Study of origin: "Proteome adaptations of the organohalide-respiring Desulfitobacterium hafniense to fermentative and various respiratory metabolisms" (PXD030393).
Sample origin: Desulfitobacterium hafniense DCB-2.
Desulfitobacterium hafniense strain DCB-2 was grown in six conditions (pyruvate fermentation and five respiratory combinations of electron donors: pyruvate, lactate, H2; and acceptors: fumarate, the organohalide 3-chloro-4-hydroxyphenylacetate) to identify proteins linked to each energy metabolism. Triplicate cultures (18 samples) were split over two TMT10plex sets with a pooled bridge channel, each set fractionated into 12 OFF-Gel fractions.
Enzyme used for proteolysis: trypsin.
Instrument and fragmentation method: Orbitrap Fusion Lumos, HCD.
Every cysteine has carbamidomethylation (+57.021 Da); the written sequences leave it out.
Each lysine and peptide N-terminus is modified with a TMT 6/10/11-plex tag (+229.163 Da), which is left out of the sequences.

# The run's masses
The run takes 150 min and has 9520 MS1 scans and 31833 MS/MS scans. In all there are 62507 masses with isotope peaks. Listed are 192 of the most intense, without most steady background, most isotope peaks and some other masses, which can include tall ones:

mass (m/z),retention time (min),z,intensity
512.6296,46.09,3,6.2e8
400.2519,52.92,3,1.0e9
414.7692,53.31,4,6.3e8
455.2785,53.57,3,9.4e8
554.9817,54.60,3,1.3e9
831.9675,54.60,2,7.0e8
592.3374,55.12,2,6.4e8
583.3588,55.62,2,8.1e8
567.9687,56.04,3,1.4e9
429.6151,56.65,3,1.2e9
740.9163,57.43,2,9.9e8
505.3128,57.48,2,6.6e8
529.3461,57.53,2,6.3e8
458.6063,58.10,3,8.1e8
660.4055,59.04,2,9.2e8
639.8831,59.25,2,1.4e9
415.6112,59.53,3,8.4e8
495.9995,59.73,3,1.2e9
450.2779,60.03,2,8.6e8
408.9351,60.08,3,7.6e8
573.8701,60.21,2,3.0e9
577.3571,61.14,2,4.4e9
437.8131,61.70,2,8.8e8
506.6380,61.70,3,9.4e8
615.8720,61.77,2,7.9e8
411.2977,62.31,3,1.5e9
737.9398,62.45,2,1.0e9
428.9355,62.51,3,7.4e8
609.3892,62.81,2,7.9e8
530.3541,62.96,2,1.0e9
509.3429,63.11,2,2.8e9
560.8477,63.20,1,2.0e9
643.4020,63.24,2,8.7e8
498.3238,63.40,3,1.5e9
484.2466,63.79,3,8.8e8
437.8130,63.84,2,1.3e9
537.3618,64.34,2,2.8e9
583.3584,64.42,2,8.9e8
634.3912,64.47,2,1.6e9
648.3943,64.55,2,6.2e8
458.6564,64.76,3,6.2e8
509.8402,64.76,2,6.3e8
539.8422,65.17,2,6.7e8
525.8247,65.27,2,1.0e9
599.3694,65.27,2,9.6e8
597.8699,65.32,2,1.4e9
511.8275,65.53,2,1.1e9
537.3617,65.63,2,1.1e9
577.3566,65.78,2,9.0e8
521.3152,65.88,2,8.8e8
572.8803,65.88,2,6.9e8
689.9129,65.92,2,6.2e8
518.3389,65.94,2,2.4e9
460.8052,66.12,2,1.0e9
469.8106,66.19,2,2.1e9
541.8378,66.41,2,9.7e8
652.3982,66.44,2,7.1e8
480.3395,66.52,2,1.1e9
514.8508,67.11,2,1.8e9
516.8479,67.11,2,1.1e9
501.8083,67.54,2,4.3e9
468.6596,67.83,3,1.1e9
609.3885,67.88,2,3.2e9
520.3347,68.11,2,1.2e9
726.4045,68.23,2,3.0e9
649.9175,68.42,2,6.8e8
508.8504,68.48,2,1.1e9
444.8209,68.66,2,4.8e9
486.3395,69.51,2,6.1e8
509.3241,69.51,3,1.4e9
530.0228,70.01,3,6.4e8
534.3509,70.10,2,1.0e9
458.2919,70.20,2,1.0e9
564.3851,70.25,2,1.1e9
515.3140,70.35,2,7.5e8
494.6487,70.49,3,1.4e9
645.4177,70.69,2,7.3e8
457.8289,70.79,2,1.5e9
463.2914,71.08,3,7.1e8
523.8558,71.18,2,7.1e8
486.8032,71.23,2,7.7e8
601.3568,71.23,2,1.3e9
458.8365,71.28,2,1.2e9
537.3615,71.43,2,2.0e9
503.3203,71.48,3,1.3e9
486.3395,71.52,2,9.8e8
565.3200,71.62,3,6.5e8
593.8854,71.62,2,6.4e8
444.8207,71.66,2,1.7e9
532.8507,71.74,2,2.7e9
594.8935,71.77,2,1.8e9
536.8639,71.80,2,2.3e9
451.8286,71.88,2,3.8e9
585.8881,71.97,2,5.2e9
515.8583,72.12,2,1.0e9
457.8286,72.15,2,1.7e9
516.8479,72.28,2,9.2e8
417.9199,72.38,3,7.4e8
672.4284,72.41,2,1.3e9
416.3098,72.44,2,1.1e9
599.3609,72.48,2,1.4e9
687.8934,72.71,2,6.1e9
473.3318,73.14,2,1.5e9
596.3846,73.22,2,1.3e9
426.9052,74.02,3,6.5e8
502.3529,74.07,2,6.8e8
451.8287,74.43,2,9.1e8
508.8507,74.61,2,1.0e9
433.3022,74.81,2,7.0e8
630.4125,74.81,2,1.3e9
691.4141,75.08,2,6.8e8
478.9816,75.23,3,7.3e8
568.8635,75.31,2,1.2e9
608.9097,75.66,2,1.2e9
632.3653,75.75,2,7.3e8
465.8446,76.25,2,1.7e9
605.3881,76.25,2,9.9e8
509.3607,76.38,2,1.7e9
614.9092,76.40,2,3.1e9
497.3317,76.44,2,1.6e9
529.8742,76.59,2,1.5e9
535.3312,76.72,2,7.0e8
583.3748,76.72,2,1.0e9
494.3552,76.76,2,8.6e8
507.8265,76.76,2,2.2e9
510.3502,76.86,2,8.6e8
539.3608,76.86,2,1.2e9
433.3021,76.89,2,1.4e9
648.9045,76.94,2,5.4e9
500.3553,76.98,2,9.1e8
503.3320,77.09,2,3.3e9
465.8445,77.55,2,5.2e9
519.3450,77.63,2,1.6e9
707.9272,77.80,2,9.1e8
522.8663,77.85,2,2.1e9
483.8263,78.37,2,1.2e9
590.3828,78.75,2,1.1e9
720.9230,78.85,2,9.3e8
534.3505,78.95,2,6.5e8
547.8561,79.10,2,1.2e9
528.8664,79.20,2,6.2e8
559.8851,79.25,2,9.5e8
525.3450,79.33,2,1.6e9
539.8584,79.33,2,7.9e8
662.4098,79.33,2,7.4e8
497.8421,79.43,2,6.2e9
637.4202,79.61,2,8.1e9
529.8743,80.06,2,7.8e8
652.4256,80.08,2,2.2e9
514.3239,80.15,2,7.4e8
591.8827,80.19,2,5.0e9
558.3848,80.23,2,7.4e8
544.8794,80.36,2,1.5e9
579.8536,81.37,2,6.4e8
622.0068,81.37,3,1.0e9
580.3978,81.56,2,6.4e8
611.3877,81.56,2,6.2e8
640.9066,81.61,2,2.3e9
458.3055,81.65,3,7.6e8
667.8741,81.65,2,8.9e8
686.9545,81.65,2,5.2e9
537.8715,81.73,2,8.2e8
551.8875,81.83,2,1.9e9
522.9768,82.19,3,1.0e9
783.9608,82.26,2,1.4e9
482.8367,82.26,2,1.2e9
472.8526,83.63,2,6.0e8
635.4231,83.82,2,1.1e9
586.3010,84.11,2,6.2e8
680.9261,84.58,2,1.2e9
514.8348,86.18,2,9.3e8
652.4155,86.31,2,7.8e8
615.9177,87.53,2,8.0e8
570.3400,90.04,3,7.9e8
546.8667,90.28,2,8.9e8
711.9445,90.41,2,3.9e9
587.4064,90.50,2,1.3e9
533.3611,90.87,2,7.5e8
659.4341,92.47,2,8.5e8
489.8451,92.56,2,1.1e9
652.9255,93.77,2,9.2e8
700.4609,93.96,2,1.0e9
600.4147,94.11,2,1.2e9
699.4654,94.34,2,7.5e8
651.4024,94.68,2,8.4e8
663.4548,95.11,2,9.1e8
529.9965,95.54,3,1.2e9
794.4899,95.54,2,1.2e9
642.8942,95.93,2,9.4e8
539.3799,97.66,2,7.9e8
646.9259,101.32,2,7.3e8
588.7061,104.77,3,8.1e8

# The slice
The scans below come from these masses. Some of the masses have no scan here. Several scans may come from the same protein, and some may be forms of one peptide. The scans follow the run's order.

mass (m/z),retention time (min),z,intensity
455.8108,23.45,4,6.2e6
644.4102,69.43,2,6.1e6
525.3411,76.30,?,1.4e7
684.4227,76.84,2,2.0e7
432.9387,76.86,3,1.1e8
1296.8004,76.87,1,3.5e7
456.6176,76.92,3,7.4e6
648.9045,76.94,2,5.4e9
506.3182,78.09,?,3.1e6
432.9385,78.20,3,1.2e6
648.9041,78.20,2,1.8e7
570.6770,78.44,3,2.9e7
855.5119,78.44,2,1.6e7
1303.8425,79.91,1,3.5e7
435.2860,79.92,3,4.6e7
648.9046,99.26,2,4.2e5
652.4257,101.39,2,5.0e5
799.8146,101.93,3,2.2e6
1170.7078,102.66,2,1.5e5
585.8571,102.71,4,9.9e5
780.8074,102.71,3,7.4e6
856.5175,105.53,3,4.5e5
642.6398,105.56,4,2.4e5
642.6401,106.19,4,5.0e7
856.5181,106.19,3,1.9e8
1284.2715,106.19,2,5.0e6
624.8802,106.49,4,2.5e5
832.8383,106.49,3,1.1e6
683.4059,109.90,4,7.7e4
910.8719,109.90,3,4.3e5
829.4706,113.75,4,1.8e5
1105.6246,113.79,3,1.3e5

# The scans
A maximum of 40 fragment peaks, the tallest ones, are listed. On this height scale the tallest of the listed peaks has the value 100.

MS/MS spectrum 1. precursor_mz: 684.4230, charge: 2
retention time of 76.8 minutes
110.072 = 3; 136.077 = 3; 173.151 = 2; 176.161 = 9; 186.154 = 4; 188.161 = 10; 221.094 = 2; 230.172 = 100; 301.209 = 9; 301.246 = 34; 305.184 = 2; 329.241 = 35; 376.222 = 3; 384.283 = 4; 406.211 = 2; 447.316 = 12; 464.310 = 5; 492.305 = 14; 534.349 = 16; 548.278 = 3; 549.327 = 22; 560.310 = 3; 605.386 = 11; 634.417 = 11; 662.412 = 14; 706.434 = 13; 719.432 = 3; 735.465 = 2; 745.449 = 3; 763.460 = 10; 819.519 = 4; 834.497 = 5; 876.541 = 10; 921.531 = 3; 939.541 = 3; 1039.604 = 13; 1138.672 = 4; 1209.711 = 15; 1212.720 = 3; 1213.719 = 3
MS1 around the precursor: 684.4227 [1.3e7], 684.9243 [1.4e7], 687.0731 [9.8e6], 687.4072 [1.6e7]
Potential peptides:
1. VYGLTASKA, probability 99%
From: Putative cell wall binding repeat 2-containing protein (Dhaf_4483, B8FWI6)
Explained peaks: y2 = 447.316 | y3 = 534.349 | y4 = 605.386 | y5 = 706.434 | y6 = 819.519 | y7 = 876.541 | y8 = 1039.604 | b1 = 329.241 | b2 = 492.305 | b3 = 549.327 | b4 = 662.412 | b5 = 763.460 | b6 = 834.497 | b7 = 921.531 | b5-H2O = 745.449 | a1 = 301.246 | a2 = 464.310 | a4 = 634.417 | a5 = 735.465 | internal YG = 221.094 | imm(Y) = 136.077 | whole tag = 230.172

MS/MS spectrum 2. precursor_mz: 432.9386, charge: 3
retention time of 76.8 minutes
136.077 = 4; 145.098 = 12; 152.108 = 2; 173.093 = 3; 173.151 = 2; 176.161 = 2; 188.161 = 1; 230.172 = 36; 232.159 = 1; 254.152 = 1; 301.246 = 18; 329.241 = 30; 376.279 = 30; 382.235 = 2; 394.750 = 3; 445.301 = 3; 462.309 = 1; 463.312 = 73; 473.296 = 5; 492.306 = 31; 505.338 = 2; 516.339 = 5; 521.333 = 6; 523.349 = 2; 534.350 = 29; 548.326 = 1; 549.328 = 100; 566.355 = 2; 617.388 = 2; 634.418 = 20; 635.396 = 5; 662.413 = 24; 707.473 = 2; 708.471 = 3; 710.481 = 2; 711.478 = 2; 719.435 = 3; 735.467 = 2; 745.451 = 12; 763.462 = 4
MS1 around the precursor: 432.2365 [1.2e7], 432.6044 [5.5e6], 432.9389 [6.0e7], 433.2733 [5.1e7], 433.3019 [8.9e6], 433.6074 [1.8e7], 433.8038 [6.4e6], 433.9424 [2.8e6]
Compared with scan 1, this peptide measures about 71.04 Da lighter. The peaks in common include that scan's b1, b2, b3, b4 and b5. Shifted by that mass: that scan's y2 to 376.279 (y1 here), y3 to 463.312 (y2 here), y4 to 534.350 (y3 here), y5 to 635.396 (y4 here).
Potential peptides:
1. VYGLTASK, probability 99%
From: Putative cell wall binding repeat 2-containing protein (Dhaf_4483, B8FWI6)
Explained peaks: y1 = 376.279 | y2 = 463.312 | y2 2+ = 232.159 | y3 = 534.350 | y4 = 635.396 | b1 = 329.241 | b2 = 492.306 | b3 = 549.328 | b4 = 662.413 | b5 = 763.462 | y2-H2O = 445.301 | y3-H2O = 516.339 | y4-H2O = 617.388 | b5-H2O = 745.451 | a1 = 301.246 | a3 = 521.333 | a4 = 634.418 | a5 = 735.467 | internal TA-CO = 145.098 | internal TA = 173.093 | imm(Y) = 136.077 | whole tag = 230.172

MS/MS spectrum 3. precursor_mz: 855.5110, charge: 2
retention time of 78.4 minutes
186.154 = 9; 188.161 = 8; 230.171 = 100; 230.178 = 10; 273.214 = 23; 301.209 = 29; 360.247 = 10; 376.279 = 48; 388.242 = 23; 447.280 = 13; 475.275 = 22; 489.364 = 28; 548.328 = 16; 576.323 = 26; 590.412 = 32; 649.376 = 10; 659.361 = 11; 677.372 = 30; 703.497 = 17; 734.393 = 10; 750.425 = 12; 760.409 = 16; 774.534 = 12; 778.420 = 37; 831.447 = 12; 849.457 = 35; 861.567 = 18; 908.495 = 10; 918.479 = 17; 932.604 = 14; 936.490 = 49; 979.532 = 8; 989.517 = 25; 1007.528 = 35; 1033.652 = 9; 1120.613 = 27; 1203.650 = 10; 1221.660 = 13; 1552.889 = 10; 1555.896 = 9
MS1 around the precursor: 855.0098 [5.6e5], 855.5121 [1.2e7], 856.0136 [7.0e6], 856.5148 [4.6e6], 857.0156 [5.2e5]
Potential peptides:
1. ASSTTTASALTLK, probability 99%
From: Putative cell wall binding repeat 2-containing protein (Dhaf_4483, B8FWI6)
Explained peaks: y1 = 376.279 | y2 = 489.364 | y3 = 590.412 | y4 = 703.497 | y5 = 774.534 | y6 = 861.567 | y7 = 932.604 | y8 = 1033.652 | b1 = 301.209 | b2 = 388.242 | b3 = 475.275 | b4 = 576.323 | b5 = 677.372 | b6 = 778.420 | b7 = 849.457 | b8 = 936.490 | b9 = 1007.528 | b10 = 1120.613 | b11 = 1221.660 | b5-H2O = 659.361 | b6-H2O = 760.409 | b7-H2O = 831.447 | b8-H2O = 918.479 | b9-H2O = 989.517 | b11-H2O = 1203.650 | a1 = 273.214 | a2 = 360.247 | a3 = 447.280 | a4 = 548.328 | a5 = 649.376 | a6 = 750.425 | a8 = 908.495 | a9 = 979.532 | whole tag = 230.171

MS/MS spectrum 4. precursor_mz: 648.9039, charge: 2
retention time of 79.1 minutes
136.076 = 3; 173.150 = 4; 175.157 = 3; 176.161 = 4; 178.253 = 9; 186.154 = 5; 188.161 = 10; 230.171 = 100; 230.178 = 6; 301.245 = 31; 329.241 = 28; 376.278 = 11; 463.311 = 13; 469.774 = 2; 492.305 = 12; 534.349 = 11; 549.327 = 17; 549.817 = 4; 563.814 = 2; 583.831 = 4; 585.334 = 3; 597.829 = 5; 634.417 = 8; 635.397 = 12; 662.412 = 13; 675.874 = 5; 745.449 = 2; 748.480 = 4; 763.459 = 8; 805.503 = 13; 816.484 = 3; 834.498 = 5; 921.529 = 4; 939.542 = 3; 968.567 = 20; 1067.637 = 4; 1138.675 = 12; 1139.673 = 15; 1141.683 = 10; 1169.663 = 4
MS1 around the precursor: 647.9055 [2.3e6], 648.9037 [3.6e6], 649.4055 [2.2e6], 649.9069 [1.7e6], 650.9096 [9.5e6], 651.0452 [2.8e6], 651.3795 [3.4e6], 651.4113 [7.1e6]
The same neutral mass as scan 2, in a different charge state, but 2 min later. Recurring here: that scan's b2, b3, b4, b5, y1, y2, y3 and y4.
Potential peptides:
1. VYGLTASK, probability 99%
From: Putative cell wall binding repeat 2-containing protein (Dhaf_4483, B8FWI6)
Explained peaks: y1 = 376.278 | y2 = 463.311 | y3 = 534.349 | y4 = 635.397 | y5 = 748.480 | y6 = 805.503 | y7 = 968.567 | b1 = 329.241 | b2 = 492.305 | b3 = 549.327 | b4 = 662.412 | b5 = 763.459 | b6 = 834.498 | b7 = 921.529 | b5-H2O = 745.449 | b6-H2O = 816.484 | a1 = 301.245 | a4 = 634.417 | imm(Y) = 136.076 | whole tag = 230.171

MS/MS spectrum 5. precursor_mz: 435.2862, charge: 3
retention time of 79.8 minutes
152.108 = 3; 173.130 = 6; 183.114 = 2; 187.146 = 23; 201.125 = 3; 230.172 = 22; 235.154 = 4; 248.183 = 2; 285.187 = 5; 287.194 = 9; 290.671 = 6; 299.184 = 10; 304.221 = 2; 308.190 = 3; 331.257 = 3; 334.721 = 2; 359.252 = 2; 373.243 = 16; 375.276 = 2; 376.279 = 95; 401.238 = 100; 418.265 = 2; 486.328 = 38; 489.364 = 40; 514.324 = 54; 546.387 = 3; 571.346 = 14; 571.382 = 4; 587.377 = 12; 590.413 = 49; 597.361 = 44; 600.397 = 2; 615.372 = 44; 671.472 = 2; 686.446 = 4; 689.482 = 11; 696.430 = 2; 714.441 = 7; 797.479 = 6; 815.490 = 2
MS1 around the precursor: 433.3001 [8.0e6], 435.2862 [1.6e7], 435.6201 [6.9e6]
Potential peptides:
1. GNLTVTIK, probability 99%
From: Putative cell wall binding repeat 2-containing protein (Dhaf_4483, B8FWI6)
Explained peaks: y1 = 376.279 | y2 = 489.364 | y3 = 590.413 | y4 = 689.482 | b1 = 287.194 | b2 = 401.238 | b3 = 514.324 | b4 = 615.372 | b5 = 714.441 | b6 = 815.490 | y1-NH3 = 359.252 | y4-H2O = 671.472 | b4-H2O = 597.361 | b5-H2O = 696.430 | b6-H2O = 797.479 | a2 = 373.243 | a3 = 486.328 | a4 = 587.377 | a5 = 686.446 | internal TV-CO = 173.130 | internal TV-H2O = 183.114 | internal TV = 201.125 | whole tag = 230.172

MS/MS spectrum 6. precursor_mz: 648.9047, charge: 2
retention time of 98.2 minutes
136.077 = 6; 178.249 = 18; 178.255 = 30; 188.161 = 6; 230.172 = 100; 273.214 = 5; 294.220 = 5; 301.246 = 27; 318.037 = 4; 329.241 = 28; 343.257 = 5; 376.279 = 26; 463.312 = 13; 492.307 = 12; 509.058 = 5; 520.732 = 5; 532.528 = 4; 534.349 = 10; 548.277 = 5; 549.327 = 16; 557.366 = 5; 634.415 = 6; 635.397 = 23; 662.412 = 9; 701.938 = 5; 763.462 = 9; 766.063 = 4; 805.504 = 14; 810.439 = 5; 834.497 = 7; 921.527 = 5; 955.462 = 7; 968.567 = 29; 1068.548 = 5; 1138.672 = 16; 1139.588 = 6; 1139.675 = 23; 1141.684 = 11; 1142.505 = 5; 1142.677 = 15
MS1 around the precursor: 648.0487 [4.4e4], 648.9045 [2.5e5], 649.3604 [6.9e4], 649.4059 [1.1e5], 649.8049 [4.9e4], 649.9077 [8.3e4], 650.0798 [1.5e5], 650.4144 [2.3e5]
Same neutral mass as scan 2, in a different charge state, but 21 min later. Recurring here: that scan's b2, b3, b4, b5, y1, y2, y3 and y4.
Potential peptides:
1. VYGLTASK, probability 99%
From: Putative cell wall binding repeat 2-containing protein (Dhaf_4483, B8FWI6)
Explained peaks: y1 = 376.279 | y2 = 463.312 | y3 = 534.349 | y4 = 635.397 | y6 = 805.504 | y7 = 968.567 | b1 = 329.241 | b2 = 492.307 | b3 = 549.327 | b4 = 662.412 | b5 = 763.462 | b6 = 834.497 | b7 = 921.527 | a1 = 301.246 | a4 = 634.415 | imm(Y) = 136.077 | whole tag = 230.172

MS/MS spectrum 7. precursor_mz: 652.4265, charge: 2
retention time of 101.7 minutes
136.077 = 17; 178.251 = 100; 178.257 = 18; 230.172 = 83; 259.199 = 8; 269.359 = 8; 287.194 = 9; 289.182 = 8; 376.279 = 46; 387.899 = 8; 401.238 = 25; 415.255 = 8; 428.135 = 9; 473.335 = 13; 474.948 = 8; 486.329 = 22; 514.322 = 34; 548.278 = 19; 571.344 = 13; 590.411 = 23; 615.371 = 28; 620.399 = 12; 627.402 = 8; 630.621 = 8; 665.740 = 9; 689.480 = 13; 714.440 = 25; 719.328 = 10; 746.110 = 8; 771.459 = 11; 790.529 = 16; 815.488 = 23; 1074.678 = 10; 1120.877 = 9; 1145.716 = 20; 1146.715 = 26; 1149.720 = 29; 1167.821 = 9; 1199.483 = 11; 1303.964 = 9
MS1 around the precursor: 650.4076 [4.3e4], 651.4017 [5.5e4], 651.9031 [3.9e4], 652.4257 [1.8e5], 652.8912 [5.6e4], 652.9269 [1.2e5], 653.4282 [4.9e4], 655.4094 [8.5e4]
Same neutral mass as scan 5, at another charge, but 22 min later. Shared peaks include scan 5's b2, b3, b4, b5, b6, y1, y3 and y4.
Potential peptides:
1. GNLTVTIK, probability 99%
From: Putative cell wall binding repeat 2-containing protein (Dhaf_4483, B8FWI6)
Explained peaks: y1 = 376.279 | y3 = 590.411 | y4 = 689.480 | y5 = 790.529 | b1 = 287.194 | b2 = 401.238 | b3 = 514.322 | b4 = 615.371 | b5 = 714.440 | b6 = 815.488 | a1 = 259.199 | a3 = 486.329 | internal LTVT = 415.255 | whole tag = 230.172

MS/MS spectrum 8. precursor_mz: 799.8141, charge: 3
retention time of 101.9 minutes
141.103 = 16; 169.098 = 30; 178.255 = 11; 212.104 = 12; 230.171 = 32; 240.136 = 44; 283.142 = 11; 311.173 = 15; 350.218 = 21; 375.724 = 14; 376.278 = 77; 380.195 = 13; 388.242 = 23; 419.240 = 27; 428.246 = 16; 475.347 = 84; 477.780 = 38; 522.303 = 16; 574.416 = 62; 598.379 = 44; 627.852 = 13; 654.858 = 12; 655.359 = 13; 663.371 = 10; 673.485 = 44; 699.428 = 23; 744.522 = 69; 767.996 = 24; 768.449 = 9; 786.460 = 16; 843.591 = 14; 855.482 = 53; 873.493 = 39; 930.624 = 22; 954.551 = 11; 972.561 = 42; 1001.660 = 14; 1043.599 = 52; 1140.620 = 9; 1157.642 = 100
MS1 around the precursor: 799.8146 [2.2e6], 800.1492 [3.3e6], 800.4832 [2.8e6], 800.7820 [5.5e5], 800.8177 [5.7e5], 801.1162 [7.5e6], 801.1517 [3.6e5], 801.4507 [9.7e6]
Potential peptides:
1. GTPLTSSVANPAAASVAVVVK, probability 99%
From: Putative cell wall binding repeat 2-containing protein (Dhaf_4483, B8FWI6)
Explained peaks: y1 = 376.278 | y2 = 475.347 | y3 = 574.416 | y4 = 673.485 | y5 = 744.522 | y6 = 843.591 | y7 = 930.624 | y8 = 1001.660 | b2 = 388.242 | b4 = 598.379 | b5 = 699.428 | b6 = 786.460 | b7 = 873.493 | b8 = 972.561 | b9 = 1043.599 | b10 = 1157.642 | b6-H2O = 768.449 | b7-H2O = 855.482 | b8-H2O = 954.551 | b10-NH3 = 1140.620 | internal PA-CO = 141.103 | internal PA = 169.098 | internal NP = 212.104 | internal PAA = 240.136 | internal ANP = 283.142 | internal PAAA = 311.173 | whole tag = 230.171

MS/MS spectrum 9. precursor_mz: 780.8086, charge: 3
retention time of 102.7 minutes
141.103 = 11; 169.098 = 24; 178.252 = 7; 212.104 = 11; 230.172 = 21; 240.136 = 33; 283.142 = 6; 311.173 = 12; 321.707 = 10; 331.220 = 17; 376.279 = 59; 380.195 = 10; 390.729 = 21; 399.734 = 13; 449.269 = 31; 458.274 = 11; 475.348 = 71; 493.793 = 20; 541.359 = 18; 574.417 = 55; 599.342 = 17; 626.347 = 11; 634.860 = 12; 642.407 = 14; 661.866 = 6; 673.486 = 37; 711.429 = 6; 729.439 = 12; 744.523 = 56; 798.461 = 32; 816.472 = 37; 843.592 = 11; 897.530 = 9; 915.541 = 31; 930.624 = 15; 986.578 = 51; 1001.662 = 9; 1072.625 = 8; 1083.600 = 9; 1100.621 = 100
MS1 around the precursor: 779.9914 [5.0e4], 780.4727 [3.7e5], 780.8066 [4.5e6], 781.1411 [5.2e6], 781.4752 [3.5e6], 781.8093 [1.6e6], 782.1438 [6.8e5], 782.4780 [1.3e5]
Against scan 8, the neutral mass is about 57.02 Da lighter. Shared peaks include that scan's y1, y2, y3, y4, y5, y6, y7 and y8. Moved by the same mass: that scan's b2 to 331.220 (b1 here), b4 to 541.359 (b3 here), b5 to 642.407 (b4 here), b6 to 729.439 (b5 here), b7 to 816.472 (b6 here).
Potential peptides:
1. TPLTSSVANPAAASVAVVVK, probability 99%
From: Putative cell wall binding repeat 2-containing protein (Dhaf_4483, B8FWI6)
Explained peaks: y1 = 376.279 | y2 = 475.348 | y3 = 574.417 | y4 = 673.486 | y5 = 744.523 | y6 = 843.592 | y7 = 930.624 | y8 = 1001.662 | b1 = 331.220 | b3 = 541.359 | b4 = 642.407 | b5 = 729.439 | b6 = 816.472 | b7 = 915.541 | b8 = 986.578 | b9 = 1100.621 | b5-H2O = 711.429 | b6-H2O = 798.461 | b7-H2O = 897.530 | b9-NH3 = 1083.600 | a9 = 1072.625 | internal PA-CO = 141.103 | internal PA = 169.098 | internal NP = 212.104 | internal PAA = 240.136 | internal ANP = 283.142 | internal PAAA = 311.173 | whole tag = 230.172

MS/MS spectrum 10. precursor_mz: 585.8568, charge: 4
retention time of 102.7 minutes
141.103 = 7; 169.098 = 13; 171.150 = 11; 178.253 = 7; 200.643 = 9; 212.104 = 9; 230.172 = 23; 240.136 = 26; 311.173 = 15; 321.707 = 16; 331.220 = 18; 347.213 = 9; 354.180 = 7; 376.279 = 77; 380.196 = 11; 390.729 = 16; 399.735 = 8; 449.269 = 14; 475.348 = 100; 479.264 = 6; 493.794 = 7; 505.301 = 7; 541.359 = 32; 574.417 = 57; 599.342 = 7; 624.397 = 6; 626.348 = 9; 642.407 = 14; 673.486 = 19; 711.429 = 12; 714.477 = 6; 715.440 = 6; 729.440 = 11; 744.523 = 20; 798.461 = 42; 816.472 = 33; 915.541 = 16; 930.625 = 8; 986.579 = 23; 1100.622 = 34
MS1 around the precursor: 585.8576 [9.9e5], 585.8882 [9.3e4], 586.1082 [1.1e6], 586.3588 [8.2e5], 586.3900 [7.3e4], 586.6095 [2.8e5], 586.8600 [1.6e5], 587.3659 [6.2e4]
The same neutral mass as scan 9, at another charge and at about the same time. Recurring here: that scan's b8, b9, y1, y2, y3, y4, y5 and y7.
Potential peptides:
1. TPLTSSVANPAAASVAVVVK, probability 99%
From: Putative cell wall binding repeat 2-containing protein (Dhaf_4483, B8FWI6)
Explained peaks: y1 = 376.279 | y2 = 475.348 | y3 = 574.417 | y4 = 673.486 | y5 = 744.523 | y7 = 930.625 | b1 = 331.220 | b3 = 541.359 | b4 = 642.407 | b5 = 729.440 | b6 = 816.472 | b7 = 915.541 | b8 = 986.579 | b9 = 1100.622 | b4-H2O = 624.397 | b5-H2O = 711.429 | b6-H2O = 798.461 | internal PA-CO = 141.103 | internal PA = 169.098 | internal NP = 212.104 | internal PAA = 240.136 | internal PAAA = 311.173 | internal ANPA = 354.180 | whole tag = 230.172

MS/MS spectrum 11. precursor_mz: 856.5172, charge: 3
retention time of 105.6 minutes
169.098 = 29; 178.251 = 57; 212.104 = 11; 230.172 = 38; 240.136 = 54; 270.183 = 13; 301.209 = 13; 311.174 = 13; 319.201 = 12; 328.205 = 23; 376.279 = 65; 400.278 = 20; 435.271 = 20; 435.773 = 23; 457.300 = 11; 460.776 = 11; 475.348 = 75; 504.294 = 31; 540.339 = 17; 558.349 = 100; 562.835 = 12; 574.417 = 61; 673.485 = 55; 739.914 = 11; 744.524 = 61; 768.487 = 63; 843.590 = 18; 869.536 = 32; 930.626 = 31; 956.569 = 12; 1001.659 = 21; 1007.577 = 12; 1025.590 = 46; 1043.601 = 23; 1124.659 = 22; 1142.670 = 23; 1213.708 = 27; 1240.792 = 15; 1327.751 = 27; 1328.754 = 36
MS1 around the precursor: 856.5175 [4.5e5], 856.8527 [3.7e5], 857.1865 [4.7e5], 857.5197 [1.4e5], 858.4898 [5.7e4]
Relative to scan 8, this peptide measures about 170.11 Da heavier. Shared peaks include that scan's y1, y2, y3, y4, y5, y6, y7 and y8. Moved by the same mass: scan 8's b2 to 558.349 (b4 here), b4 to 768.487 (b6 here), b5 to 869.536 (b7 here), b6 to 956.569 (b8 here), b7 to 1043.601 (b9 here).
Potential peptides:
1. AVGTPLTSSVANPAAASVAVVVK, probability 99%
From: Putative cell wall binding repeat 2-containing protein (Dhaf_4483, B8FWI6)
Explained peaks: y1 = 376.279 | y2 = 475.348 | y3 = 574.417 | y4 = 673.485 | y5 = 744.524 | y6 = 843.590 | y7 = 930.626 | y8 = 1001.659 | y11 = 1240.792 | b1 = 301.209 | b2 = 400.278 | b3 = 457.300 | b4 = 558.349 | b6 = 768.487 | b7 = 869.536 | b8 = 956.569 | b9 = 1043.601 | b10 = 1142.670 | b11 = 1213.708 | b12 = 1327.751 | b4-H2O = 540.339 | b9-H2O = 1025.590 | b10-H2O = 1124.659 | internal PA = 169.098 | internal NP = 212.104 | internal PAA = 240.136 | internal VAV = 270.183 | internal PAAA = 311.174 | whole tag = 230.172 | b12 iso1 = 1328.754

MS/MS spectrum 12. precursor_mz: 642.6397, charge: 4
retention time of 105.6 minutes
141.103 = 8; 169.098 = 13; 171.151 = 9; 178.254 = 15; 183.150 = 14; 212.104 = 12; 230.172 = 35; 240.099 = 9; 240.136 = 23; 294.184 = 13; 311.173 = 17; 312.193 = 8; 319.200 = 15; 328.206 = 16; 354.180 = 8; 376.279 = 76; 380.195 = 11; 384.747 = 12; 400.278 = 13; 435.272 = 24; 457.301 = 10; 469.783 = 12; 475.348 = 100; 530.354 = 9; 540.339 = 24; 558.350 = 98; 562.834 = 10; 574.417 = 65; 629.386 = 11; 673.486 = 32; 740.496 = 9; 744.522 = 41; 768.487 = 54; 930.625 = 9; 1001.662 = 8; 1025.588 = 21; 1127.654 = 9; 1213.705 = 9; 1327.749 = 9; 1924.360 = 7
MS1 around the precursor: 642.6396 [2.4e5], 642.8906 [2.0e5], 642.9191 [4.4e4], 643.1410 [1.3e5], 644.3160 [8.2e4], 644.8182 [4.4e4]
Same neutral mass as scan 11, at another charge and at about the same time. Shared peaks include that scan's b12, y1, y2, y3, y4, y5, y7 and y8.
Potential peptides:
1. AVGTPLTSSVANPAAASVAVVVK, probability 99%
From: Putative cell wall binding repeat 2-containing protein (Dhaf_4483, B8FWI6)
Explained peaks: y1 = 376.279 | y2 = 475.348 | y3 = 574.417 | y4 = 673.486 | y5 = 744.522 | y7 = 930.625 | y8 = 1001.662 | b2 = 400.278 | b3 = 457.301 | b4 = 558.350 | b6 = 768.487 | b11 = 1213.705 | b12 = 1327.749 | b4-H2O = 540.339 | b9-H2O = 1025.588 | a4 = 530.354 | a6 = 740.496 | internal PA-CO = 141.103 | internal PA = 169.098 | internal NP = 212.104 | internal PAA = 240.136 | internal TPL-H2O = 294.184 | internal PAAA = 311.173 | internal TPL = 312.193 | internal ANPA = 354.180 | whole tag = 230.172

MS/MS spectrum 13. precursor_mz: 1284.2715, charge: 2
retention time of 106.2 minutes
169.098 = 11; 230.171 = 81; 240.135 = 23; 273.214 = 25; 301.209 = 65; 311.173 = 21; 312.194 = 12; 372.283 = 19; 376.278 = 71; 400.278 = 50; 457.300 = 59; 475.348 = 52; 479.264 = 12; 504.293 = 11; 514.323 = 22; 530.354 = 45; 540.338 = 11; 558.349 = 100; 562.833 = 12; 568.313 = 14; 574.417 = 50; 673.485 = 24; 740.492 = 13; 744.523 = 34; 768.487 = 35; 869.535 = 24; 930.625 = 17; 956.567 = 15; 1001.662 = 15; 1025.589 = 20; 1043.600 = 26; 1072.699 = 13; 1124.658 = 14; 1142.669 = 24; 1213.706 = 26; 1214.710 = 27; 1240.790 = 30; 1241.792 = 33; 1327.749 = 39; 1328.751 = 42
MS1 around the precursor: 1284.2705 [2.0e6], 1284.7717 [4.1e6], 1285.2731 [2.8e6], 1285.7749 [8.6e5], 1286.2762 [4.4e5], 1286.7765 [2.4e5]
The same neutral mass as scan 12, at another charge. Recurring here: scan 12's b12, y1, y2, y3, y4, y5, y7 and y8.
Potential peptides:
1. AVGTPLTSSVANPAAASVAVVVK, probability 99%
From: Putative cell wall binding repeat 2-containing protein (Dhaf_4483, B8FWI6)
Explained peaks: y1 = 376.278 | y2 = 475.348 | y3 = 574.417 | y4 = 673.485 | y5 = 744.523 | y7 = 930.625 | y8 = 1001.662 | y9 = 1072.699 | y11 = 1240.790 | b1 = 301.209 | b2 = 400.278 | b3 = 457.300 | b4 = 558.349 | b6 = 768.487 | b7 = 869.535 | b8 = 956.567 | b9 = 1043.600 | b10 = 1142.669 | b11 = 1213.706 | b12 = 1327.749 | b4-H2O = 540.338 | b9-H2O = 1025.589 | b10-H2O = 1124.658 | a1 = 273.214 | a2 = 372.283 | a4 = 530.354 | a6 = 740.492 | internal PA = 169.098 | internal PAA = 240.135 | internal PAAA = 311.173 | internal TPL = 312.194 | whole tag = 230.171 | b11 iso1 = 1214.710 | y11 iso1 = 1241.792 | b12 iso1 = 1328.751

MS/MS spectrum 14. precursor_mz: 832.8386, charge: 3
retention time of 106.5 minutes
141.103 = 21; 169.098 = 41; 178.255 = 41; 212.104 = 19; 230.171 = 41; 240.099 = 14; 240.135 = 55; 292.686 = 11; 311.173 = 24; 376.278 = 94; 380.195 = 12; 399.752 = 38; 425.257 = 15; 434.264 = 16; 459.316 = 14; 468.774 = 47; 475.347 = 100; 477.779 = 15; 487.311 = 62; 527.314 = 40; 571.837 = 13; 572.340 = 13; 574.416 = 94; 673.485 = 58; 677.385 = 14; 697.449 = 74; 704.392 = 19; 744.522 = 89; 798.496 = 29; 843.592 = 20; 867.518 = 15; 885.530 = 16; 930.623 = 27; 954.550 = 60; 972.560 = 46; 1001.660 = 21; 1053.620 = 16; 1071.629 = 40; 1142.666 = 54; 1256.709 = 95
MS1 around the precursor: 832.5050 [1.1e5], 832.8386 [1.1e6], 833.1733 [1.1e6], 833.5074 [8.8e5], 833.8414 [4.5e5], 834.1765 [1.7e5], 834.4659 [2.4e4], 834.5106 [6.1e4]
Relative to scan 13, this peptide measures about 71.03 Da lighter. The peaks in common include scan 13's y1, y2, y3, y4, y5, y7 and y8. Shifted by that mass: scan 13's b4 to 487.311 (b3 here), b6 to 697.449 (b5 here), b7 to 798.496 (b6 here), b8 to 885.530 (b7 here), b9 to 972.560 (b8 here).
Potential peptides:
1. VGTPLTSSVANPAAASVAVVVK, probability 99%
From: Putative cell wall binding repeat 2-containing protein (Dhaf_4483, B8FWI6)
Explained peaks: y1 = 376.278 | y2 = 475.347 | y3 = 574.416 | y4 = 673.485 | y5 = 744.522 | y6 = 843.592 | y7 = 930.623 | y8 = 1001.660 | b3 = 487.311 | b5 = 697.449 | b6 = 798.496 | b7 = 885.530 | b8 = 972.560 | b9 = 1071.629 | b10 = 1142.666 | b11 = 1256.709 | b7-H2O = 867.518 | b8-H2O = 954.550 | b9-H2O = 1053.620 | a3 = 459.316 | internal PA-CO = 141.103 | internal PA = 169.098 | internal NP = 212.104 | internal PAA = 240.135 | internal PAAA = 311.173 | whole tag = 230.171

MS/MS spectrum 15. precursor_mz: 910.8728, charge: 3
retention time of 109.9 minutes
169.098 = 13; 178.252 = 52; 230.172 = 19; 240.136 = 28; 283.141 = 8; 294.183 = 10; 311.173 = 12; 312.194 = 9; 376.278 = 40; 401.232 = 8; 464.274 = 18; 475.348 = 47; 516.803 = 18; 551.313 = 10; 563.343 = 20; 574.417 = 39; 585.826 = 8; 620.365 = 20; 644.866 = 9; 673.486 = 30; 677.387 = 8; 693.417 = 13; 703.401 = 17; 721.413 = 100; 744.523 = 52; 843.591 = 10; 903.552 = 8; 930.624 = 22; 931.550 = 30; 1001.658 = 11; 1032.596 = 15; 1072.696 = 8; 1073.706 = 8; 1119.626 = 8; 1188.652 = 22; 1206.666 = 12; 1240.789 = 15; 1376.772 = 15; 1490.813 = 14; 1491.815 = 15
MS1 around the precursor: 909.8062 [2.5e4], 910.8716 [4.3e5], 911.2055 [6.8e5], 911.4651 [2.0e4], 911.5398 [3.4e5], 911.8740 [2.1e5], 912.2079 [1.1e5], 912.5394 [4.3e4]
Relative to scan 11, the neutral mass is about 163.07 Da heavier. Shared peaks include that scan's y2, y3, y4, y5, y6, y7, y8 and y11. Shifted by that mass: that scan's b1 to 464.274 (b2 here), b2 to 563.343 (b3 here), b3 to 620.365 (b4 here), b4 to 721.413 (b5 here), b6 to 931.550 (b7 here).
Potential peptides:
1. YAVGTPLTSSVANPAAASVAVVVK, probability 99%
From: Putative cell wall binding repeat 2-containing protein (Dhaf_4483, B8FWI6)
Explained peaks: y1 = 376.278 | y2 = 475.348 | y3 = 574.417 | y4 = 673.486 | y5 = 744.523 | y6 = 843.591 | y7 = 930.624 | y8 = 1001.658 | y9 = 1072.696 | y11 = 1240.789 | b2 = 464.274 | b3 = 563.343 | b4 = 620.365 | b5 = 721.413 | b7 = 931.550 | b8 = 1032.596 | b9 = 1119.626 | b10 = 1206.666 | b12 = 1376.772 | b13 = 1490.813 | b5-H2O = 703.401 | b10-H2O = 1188.652 | a5 = 693.417 | a7 = 903.552 | internal PA = 169.098 | internal PAA = 240.136 | internal ANP = 283.141 | internal TPL-H2O = 294.183 | internal PAAA = 311.173 | internal TPL = 312.194 | whole tag = 230.172 | y9 iso1 = 1073.706 | b13 iso1 = 1491.815

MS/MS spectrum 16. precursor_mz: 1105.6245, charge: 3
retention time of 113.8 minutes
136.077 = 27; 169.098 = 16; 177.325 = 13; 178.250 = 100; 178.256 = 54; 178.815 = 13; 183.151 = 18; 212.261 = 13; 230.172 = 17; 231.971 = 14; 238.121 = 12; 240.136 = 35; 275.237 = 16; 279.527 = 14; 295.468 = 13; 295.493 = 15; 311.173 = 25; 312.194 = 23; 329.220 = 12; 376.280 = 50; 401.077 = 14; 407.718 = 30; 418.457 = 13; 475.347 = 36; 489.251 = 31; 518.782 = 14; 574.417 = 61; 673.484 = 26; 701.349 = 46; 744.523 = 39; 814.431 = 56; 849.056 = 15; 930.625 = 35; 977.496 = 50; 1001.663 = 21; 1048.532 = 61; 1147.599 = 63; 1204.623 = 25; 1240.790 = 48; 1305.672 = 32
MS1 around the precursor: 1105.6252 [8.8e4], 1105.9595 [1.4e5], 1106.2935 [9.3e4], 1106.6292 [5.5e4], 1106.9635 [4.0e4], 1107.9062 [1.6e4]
Against scan 15, the neutral mass is about 584.26 Da heavier. The peaks in common include that scan's y1, y2, y3, y4, y5, y7, y8 and y11. Shifted by that mass: that scan's b2 to 1048.532 (b8 here), b3 to 1147.599 (b9 here), b4 to 1204.623 (b10 here), b5 to 1305.672 (b11 here).
Potential peptides:
1. GADNNLYAVGTPLTSSVANPAAASVAVVVK, probability 99%
From: Putative cell wall binding repeat 2-containing protein (Dhaf_4483, B8FWI6)
Explained peaks: y1 = 376.280 | y2 = 475.347 | y3 = 574.417 | y4 = 673.484 | y5 = 744.523 | y7 = 930.625 | y8 = 1001.663 | y11 = 1240.790 | b5 = 701.349 | b6 = 814.431 | b7 = 977.496 | b8 = 1048.532 | b9 = 1147.599 | b10 = 1204.623 | b11 = 1305.672 | internal PA = 169.098 | internal PAA = 240.136 | internal PAAA = 311.173 | internal TPL = 312.194 | imm(Y) = 136.077 | whole tag = 230.172

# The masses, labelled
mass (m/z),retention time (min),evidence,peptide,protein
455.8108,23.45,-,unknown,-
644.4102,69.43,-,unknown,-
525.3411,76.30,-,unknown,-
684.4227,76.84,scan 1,VYGLTASKA,Putative cell wall binding repeat 2-containing protein (B8FWI6)
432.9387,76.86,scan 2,VYGLTASK,Putative cell wall binding repeat 2-containing protein (B8FWI6)
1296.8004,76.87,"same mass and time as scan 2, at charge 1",VYGLTASK,Putative cell wall binding repeat 2-containing protein (B8FWI6)
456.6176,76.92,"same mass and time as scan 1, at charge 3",VYGLTASKA,Putative cell wall binding repeat 2-containing protein (B8FWI6)
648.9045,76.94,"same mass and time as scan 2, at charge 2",VYGLTASK,Putative cell wall binding repeat 2-containing protein (B8FWI6)
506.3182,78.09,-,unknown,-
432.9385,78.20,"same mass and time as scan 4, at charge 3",VYGLTASK,Putative cell wall binding repeat 2-containing protein (B8FWI6)
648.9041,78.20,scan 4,VYGLTASK,Putative cell wall binding repeat 2-containing protein (B8FWI6)
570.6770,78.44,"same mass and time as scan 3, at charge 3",ASSTTTASALTLK,Putative cell wall binding repeat 2-containing protein (B8FWI6)
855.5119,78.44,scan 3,ASSTTTASALTLK,Putative cell wall binding repeat 2-containing protein (B8FWI6)
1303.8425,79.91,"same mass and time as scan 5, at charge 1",GNLTVTIK,Putative cell wall binding repeat 2-containing protein (B8FWI6)
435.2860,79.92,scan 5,GNLTVTIK,Putative cell wall binding repeat 2-containing protein (B8FWI6)
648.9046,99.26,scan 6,VYGLTASK,Putative cell wall binding repeat 2-containing protein (B8FWI6)
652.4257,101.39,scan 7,GNLTVTIK,Putative cell wall binding repeat 2-containing protein (B8FWI6)
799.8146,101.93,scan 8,GTPLTSSVANPAAASVAVVVK,Putative cell wall binding repeat 2-containing protein (B8FWI6)
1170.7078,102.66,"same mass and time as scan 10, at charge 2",TPLTSSVANPAAASVAVVVK,Putative cell wall binding repeat 2-containing protein (B8FWI6)
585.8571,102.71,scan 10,TPLTSSVANPAAASVAVVVK,Putative cell wall binding repeat 2-containing protein (B8FWI6)
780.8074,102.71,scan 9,TPLTSSVANPAAASVAVVVK,Putative cell wall binding repeat 2-containing protein (B8FWI6)
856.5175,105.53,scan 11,AVGTPLTSSVANPAAASVAVVVK,Putative cell wall binding repeat 2-containing protein (B8FWI6)
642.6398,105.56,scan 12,AVGTPLTSSVANPAAASVAVVVK,Putative cell wall binding repeat 2-containing protein (B8FWI6)
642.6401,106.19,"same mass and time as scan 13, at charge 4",AVGTPLTSSVANPAAASVAVVVK,Putative cell wall binding repeat 2-containing protein (B8FWI6)
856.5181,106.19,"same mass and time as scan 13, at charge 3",AVGTPLTSSVANPAAASVAVVVK,Putative cell wall binding repeat 2-containing protein (B8FWI6)
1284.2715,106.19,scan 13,AVGTPLTSSVANPAAASVAVVVK,Putative cell wall binding repeat 2-containing protein (B8FWI6)
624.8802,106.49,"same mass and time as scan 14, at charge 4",VGTPLTSSVANPAAASVAVVVK,Putative cell wall binding repeat 2-containing protein (B8FWI6)
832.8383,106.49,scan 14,VGTPLTSSVANPAAASVAVVVK,Putative cell wall binding repeat 2-containing protein (B8FWI6)
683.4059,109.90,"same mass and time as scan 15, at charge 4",YAVGTPLTSSVANPAAASVAVVVK,Putative cell wall binding repeat 2-containing protein (B8FWI6)
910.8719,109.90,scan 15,YAVGTPLTSSVANPAAASVAVVVK,Putative cell wall binding repeat 2-containing protein (B8FWI6)
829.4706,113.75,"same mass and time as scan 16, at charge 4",GADNNLYAVGTPLTSSVANPAAASVAVVVK,Putative cell wall binding repeat 2-containing protein (B8FWI6)
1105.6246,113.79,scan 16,GADNNLYAVGTPLTSSVANPAAASVAVVVK,Putative cell wall binding repeat 2-containing protein (B8FWI6)

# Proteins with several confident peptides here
- Scans 1, 2, 3, 4, 5, 6, 7, 8, 9, 10, 11, 12, 13, 14, 15 and 16: 10 peptides of Putative cell wall binding repeat 2-containing protein (Dhaf_4483, B8FWI6). These scans cover residues 900-912, 922-930 and 982-1019 of its 1135 residues.